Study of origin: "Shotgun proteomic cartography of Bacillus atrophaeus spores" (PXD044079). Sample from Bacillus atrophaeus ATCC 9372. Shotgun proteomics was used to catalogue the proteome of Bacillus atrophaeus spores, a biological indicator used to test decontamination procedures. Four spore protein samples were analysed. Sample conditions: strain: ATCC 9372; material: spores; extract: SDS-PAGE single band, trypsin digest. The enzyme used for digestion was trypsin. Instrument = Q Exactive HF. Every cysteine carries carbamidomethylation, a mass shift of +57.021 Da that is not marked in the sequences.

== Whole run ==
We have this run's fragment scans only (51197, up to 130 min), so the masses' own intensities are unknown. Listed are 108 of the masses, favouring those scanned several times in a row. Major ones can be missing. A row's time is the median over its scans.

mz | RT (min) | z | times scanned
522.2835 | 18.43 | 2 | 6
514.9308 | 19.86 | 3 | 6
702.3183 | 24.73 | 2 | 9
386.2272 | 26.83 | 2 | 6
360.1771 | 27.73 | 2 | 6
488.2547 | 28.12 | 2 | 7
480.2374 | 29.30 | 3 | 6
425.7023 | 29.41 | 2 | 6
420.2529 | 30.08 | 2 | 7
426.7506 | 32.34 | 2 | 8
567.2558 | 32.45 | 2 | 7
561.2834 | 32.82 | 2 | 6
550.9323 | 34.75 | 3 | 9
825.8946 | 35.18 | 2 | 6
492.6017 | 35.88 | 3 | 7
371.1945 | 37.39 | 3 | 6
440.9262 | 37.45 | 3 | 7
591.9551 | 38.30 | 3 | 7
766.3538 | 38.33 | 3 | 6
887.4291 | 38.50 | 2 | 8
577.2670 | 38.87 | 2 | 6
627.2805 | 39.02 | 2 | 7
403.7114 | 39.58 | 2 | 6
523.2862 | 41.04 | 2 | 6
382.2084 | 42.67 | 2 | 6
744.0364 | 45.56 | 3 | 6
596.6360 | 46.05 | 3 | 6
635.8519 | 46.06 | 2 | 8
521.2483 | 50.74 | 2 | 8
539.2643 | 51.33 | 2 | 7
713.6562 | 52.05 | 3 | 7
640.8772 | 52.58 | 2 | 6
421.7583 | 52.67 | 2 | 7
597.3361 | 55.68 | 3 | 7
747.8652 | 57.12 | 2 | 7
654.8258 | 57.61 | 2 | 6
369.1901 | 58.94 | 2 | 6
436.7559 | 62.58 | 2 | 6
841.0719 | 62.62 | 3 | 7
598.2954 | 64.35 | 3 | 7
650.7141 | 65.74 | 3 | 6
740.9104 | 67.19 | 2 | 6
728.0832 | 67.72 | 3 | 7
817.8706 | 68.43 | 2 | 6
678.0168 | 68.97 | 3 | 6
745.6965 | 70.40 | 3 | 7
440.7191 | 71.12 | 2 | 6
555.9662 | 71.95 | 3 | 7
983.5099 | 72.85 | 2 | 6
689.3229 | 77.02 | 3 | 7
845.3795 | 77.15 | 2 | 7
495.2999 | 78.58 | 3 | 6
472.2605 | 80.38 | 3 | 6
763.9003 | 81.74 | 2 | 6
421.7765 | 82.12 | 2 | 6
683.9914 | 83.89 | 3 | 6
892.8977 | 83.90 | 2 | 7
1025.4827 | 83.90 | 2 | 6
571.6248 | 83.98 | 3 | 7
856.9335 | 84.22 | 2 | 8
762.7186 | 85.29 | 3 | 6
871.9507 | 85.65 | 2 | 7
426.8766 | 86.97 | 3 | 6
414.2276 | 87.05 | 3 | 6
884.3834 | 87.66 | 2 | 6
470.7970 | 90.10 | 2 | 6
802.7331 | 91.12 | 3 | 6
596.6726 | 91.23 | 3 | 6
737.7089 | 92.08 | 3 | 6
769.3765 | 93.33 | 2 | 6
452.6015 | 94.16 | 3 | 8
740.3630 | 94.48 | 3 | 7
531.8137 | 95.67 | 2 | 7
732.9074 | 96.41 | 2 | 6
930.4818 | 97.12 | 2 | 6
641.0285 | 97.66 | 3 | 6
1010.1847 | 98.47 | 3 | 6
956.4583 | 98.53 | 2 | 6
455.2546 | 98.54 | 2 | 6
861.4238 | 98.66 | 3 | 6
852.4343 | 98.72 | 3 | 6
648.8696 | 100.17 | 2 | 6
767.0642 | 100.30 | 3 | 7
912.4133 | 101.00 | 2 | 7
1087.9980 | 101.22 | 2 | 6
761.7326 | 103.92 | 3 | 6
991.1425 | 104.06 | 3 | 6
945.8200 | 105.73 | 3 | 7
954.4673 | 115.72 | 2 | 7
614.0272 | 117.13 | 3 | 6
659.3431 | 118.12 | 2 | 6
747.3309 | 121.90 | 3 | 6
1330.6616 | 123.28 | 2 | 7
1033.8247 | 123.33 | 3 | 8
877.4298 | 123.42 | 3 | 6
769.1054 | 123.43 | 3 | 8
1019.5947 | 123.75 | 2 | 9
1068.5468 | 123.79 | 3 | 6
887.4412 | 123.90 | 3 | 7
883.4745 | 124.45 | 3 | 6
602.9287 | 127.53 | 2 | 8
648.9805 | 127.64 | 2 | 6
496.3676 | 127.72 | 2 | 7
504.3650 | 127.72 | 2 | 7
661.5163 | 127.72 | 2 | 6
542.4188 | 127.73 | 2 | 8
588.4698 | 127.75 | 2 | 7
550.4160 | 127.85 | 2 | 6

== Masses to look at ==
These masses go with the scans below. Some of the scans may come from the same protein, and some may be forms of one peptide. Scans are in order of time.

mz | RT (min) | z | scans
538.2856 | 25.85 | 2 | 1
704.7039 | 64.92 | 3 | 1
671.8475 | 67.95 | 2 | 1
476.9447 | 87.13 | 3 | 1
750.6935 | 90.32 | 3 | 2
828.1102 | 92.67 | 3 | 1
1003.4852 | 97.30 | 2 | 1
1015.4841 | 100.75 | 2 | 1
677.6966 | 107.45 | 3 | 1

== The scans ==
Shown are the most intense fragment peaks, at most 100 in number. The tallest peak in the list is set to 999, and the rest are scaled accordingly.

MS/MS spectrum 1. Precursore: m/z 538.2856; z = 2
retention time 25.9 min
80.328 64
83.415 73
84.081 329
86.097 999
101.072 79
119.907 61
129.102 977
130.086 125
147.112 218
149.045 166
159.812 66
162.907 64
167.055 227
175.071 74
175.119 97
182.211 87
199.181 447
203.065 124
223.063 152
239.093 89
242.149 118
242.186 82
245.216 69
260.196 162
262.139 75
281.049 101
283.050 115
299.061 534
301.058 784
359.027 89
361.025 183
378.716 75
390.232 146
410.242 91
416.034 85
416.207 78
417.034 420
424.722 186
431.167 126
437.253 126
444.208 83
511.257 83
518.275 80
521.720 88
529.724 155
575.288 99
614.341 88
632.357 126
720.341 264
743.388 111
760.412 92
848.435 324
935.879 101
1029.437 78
Candidates:
1) SDLQEIKDK, high, 99%
Protein: Lipoprotein (BATR1942_14510, A0ABN3ZF54)
Annotated peaks:
y1+ 147.112
y2+ 262.139
y3+ 390.232
y5+ 632.357
y6+ 760.412
y7++ 437.253
b2+ 203.065
b4+ 444.208
y1-H2O+ 129.102
y1-NH3+ 130.086
y5-H2O+ 614.341
y6-NH3+ 743.388
a2+ 175.071
K-NH3 immonium 84.081
L/I immonium 86.097
Q immonium 101.072

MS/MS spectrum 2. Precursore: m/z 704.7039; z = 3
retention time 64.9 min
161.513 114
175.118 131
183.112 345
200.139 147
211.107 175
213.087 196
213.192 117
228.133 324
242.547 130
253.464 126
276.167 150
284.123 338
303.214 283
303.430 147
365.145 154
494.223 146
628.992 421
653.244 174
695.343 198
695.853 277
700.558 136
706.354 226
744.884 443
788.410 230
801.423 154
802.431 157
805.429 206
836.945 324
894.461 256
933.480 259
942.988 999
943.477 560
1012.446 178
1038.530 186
Candidates:
1) LNPDAIVTADGEKAADVEKR, fairly high, 90%
Protein: Lipoprotein (BATR1942_14510, A0ABN3ZF54)
Annotated peaks:
y1+ 175.118
y2+ 303.214
y13++ 695.343
y14++ 744.884
y15++ 801.423
y16++ 836.945
y17++ 894.461
y18++ 942.988
y18+++ 628.992
b2+ 228.133
b2-NH3+ 211.107
b5-NH3+ 494.223
a2+ 200.139
int. PD 213.087
int. PDA 284.123

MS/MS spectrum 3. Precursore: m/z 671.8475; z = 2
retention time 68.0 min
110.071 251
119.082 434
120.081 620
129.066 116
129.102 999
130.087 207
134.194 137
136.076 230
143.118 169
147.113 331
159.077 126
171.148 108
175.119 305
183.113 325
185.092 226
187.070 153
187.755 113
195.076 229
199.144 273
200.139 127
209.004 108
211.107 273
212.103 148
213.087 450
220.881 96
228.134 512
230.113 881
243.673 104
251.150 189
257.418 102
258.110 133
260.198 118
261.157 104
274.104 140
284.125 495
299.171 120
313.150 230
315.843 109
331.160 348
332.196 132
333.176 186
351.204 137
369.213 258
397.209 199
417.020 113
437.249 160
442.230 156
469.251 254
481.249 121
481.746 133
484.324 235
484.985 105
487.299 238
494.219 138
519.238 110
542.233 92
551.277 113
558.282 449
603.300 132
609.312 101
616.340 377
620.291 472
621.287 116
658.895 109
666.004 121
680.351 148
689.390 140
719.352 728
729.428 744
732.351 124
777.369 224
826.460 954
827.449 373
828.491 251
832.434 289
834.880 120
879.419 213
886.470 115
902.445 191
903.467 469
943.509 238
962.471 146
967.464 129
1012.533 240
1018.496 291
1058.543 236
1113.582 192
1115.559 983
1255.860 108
Candidates:
1) LNPDAIVTADGEK, high, 99%
Protein: Lipoprotein (BATR1942_14510, A0ABN3ZF54)
Annotated peaks:
y1+ 147.113
y3+ 333.176
y5+ 519.238
y6+ 620.291
y7+ 719.352
y8+ 832.434
y9+ 903.467
y10+ 1018.496
y11+ 1115.559
y11++ 558.282
b2+ 228.134
y1-H2O+ 129.102
y1-NH3+ 130.087
b2-NH3+ 211.107
b5-NH3+ 494.219
a2+ 200.139
int. PDA 284.125
int. PDAI 397.209
Another precursor seems to contribute: GATGDDVIELQAR/2 at m/z 672.84, with b2+ 129.066, y1+ 175.119, b3+ 230.113, y4+ 487.299, y5+ 616.340, y6+ 729.428, y7+ 828.491, y9+ 1058.543

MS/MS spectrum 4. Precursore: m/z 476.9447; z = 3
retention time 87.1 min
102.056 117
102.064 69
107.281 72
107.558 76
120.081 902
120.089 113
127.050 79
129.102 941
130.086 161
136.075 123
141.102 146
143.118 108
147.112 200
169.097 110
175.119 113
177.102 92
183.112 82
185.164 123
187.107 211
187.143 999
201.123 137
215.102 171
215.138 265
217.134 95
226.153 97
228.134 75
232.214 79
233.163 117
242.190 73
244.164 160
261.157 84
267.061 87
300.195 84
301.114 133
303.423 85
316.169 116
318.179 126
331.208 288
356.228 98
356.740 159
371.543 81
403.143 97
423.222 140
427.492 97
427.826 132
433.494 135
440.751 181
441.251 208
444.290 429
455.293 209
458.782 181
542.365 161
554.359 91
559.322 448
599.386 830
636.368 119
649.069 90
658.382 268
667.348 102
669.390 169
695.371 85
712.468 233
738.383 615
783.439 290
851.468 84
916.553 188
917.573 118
Candidates:
1) NGEVLGFIGGIKPK, high, 99%
Protein: Glycosyltransferase (BATR1942_15665, A0ABM5M1T8)
Annotated peaks:
y1+ 147.112
y2+ 244.164
y5+ 542.365
y6+ 599.386
y6++ 300.195
y7+ 712.468
y7++ 356.740
y9+ 916.553
y9++ 458.782
b3+ 301.114
y1-H2O+ 129.102
y1-NH3+ 130.086
y2-H2O+ 226.153
int. IGG 228.134
int. LGF 318.179
int. GGIK 356.228
E immonium 102.056
F immonium 120.081
Another precursor seems to contribute: TLAMIFEK/2 at m/z 476.76, with b2+ 215.138, y3+ 423.222, y5+ 667.348, y6+ 738.383, y7+ 851.468

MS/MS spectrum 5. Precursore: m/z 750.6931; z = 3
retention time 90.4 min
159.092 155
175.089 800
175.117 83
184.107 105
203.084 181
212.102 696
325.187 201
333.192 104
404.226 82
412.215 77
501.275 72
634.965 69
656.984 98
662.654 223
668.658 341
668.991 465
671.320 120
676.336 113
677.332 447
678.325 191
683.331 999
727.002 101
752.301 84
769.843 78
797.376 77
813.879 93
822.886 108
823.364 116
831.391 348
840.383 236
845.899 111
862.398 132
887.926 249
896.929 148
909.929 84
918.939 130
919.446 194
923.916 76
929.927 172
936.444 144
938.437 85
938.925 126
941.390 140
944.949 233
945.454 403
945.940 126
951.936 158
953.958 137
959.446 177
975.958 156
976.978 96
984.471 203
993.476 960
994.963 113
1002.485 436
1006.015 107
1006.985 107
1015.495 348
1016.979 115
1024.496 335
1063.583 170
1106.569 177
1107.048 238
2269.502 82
Candidates: not identified

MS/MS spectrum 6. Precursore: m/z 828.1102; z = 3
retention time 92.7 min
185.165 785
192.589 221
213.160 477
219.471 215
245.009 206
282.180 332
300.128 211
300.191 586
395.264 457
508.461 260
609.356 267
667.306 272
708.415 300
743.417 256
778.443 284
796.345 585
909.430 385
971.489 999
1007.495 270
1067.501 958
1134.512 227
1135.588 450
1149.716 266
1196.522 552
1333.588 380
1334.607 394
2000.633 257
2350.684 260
Candidates:
1) VISLKPDLVLAHESAISSSADAMK, fairly high, 90%
Protein: Lipoprotein (BATR1942_14510, A0ABN3ZF54)
Annotated peaks:
y8+ 796.345
y9+ 909.430
y11+ 1067.501
y13+ 1333.588
y13++ 667.306
y19++ 971.489
y22++ 1135.588
b2+ 213.160
b3+ 300.191
b11+ 1149.716
b13++ 708.415
b3-H2O+ 282.180
b4-H2O+ 395.264
b14-NH3++ 743.417
b15-H2O++ 778.443
a2+ 185.165
int. PDLVLA 609.356

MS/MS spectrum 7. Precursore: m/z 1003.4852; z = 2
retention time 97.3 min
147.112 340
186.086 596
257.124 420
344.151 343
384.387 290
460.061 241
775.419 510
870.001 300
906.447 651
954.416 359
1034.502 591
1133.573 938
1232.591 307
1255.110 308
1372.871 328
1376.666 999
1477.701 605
Candidates:
1) NAASGQTGWVQMTDEAIVK, high, 99%
Protein: Lipoprotein (BATR1942_14510, A0ABN3ZF54)
Annotated peaks:
y1+ 147.112
y7+ 775.419
y8+ 906.447
y9+ 1034.502
y10+ 1133.573
y12+ 1376.666
y13+ 1477.701
b2+ 186.086
b3+ 257.124
b4+ 344.151
b10-H2O+ 954.416

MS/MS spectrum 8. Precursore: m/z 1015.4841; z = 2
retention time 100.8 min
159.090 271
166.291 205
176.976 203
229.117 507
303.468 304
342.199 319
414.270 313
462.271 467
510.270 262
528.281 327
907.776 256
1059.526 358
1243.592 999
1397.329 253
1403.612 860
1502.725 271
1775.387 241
Candidates:
1) EVIWVCPSPENQEPAFK, fairly high, 90%
Protein: Glycosyltransferase (BATR1942_15665, A0ABM5M1T8)
Annotated peaks:
y4+ 462.271
y9+ 1059.526
y11+ 1243.592
y12+ 1403.612
b2+ 229.117
b3+ 342.199
b4+ 528.281
b4-H2O+ 510.270
W immonium 159.090

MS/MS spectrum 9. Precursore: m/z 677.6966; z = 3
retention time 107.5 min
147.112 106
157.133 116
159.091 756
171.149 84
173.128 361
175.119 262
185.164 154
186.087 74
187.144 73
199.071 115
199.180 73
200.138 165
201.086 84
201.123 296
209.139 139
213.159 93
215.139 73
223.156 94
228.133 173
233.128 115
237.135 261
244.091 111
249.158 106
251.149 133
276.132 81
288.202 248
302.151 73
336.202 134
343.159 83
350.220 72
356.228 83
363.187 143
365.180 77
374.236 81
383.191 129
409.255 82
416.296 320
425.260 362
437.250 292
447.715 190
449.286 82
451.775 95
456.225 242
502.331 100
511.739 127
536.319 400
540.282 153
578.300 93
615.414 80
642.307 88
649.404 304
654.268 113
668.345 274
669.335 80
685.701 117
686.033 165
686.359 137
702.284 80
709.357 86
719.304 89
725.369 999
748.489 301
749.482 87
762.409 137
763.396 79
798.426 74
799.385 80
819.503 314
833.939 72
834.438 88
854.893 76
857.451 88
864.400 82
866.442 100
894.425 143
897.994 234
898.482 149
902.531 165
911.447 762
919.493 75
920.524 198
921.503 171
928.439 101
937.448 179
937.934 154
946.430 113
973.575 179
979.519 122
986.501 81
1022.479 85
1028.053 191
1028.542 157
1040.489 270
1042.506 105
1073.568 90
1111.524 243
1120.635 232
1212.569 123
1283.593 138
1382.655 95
Candidates:
1) SIVHVIVATAEWGQDHLR, high, 99%
Protein: Glycosyltransferase (BATR1942_15665, A0ABM5M1T8)
Annotated peaks:
y1+ 175.119
y2+ 288.202
y3+ 425.260
y4+ 540.282
y5+ 668.345
y6+ 725.369
y6++ 363.187
y7+ 911.447
y7++ 456.225
y8+ 1040.489
y9+ 1111.524
y10+ 1212.569
y11+ 1283.593
y11++ 642.307
y12+ 1382.655
y15++ 866.442
b2+ 201.123
b4+ 437.250
b5+ 536.319
b6+ 649.404
b8+ 819.503
b11+ 1120.635
y7-NH3+ 894.425
y7-NH3++ 447.715
y8-H2O+ 1022.479
y8-H2O++ 511.739
y15-H2O++ 857.451
b9-H2O+ 902.531
b9-H2O++ 451.775
b10-H2O+ 973.575
a2+ 173.128
a4+ 409.255
int. IV-CO 185.164
int. GQ 186.087
int. AE 201.086
int. VH-CO 209.139
int. IV 213.159
int. HL-CO 223.156
int. VH 237.135
int. QD 244.091
int. HL 251.149
int. VHV 336.202
int. IVH 350.220
int. IVHV 449.286
W immonium 159.091

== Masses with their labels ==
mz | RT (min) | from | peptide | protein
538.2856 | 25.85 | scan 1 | SDLQEIKDK | Lipoprotein (A0ABN3ZF54)
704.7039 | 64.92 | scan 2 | LNPDAIVTADGEKAADVEKR | Lipoprotein (A0ABN3ZF54)
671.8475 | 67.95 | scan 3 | LNPDAIVTADGEK | Lipoprotein (A0ABN3ZF54)
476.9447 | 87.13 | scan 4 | NGEVLGFIGGIKPK | Glycosyltransferase (A0ABM5M1T8)
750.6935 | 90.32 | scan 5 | unknown | -
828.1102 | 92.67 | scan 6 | VISLKPDLVLAHESAISSSADAMK | Lipoprotein (A0ABN3ZF54)
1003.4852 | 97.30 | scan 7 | NAASGQTGWVQMTDEAIVK | Lipoprotein (A0ABN3ZF54)
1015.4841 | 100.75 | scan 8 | EVIWVCPSPENQEPAFK | Glycosyltransferase (A0ABM5M1T8)
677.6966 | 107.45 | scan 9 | SIVHVIVATAEWGQDHLR | Glycosyltransferase (A0ABM5M1T8)

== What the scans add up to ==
- Scans 1, 2, 3, 6 and 7: 5 peptides of Lipoprotein (BATR1942_14510, A0ABN3ZF54). These scans cover residues 112-135, 182-190 and 232-270 of its 317 residues.
- Scans 4, 8 and 9: 3 peptides of Glycosyltransferase (BATR1942_15665, A0ABM5M1T8). These scans cover residues 7-24, 42-58 and 221-234 of its 398 residues.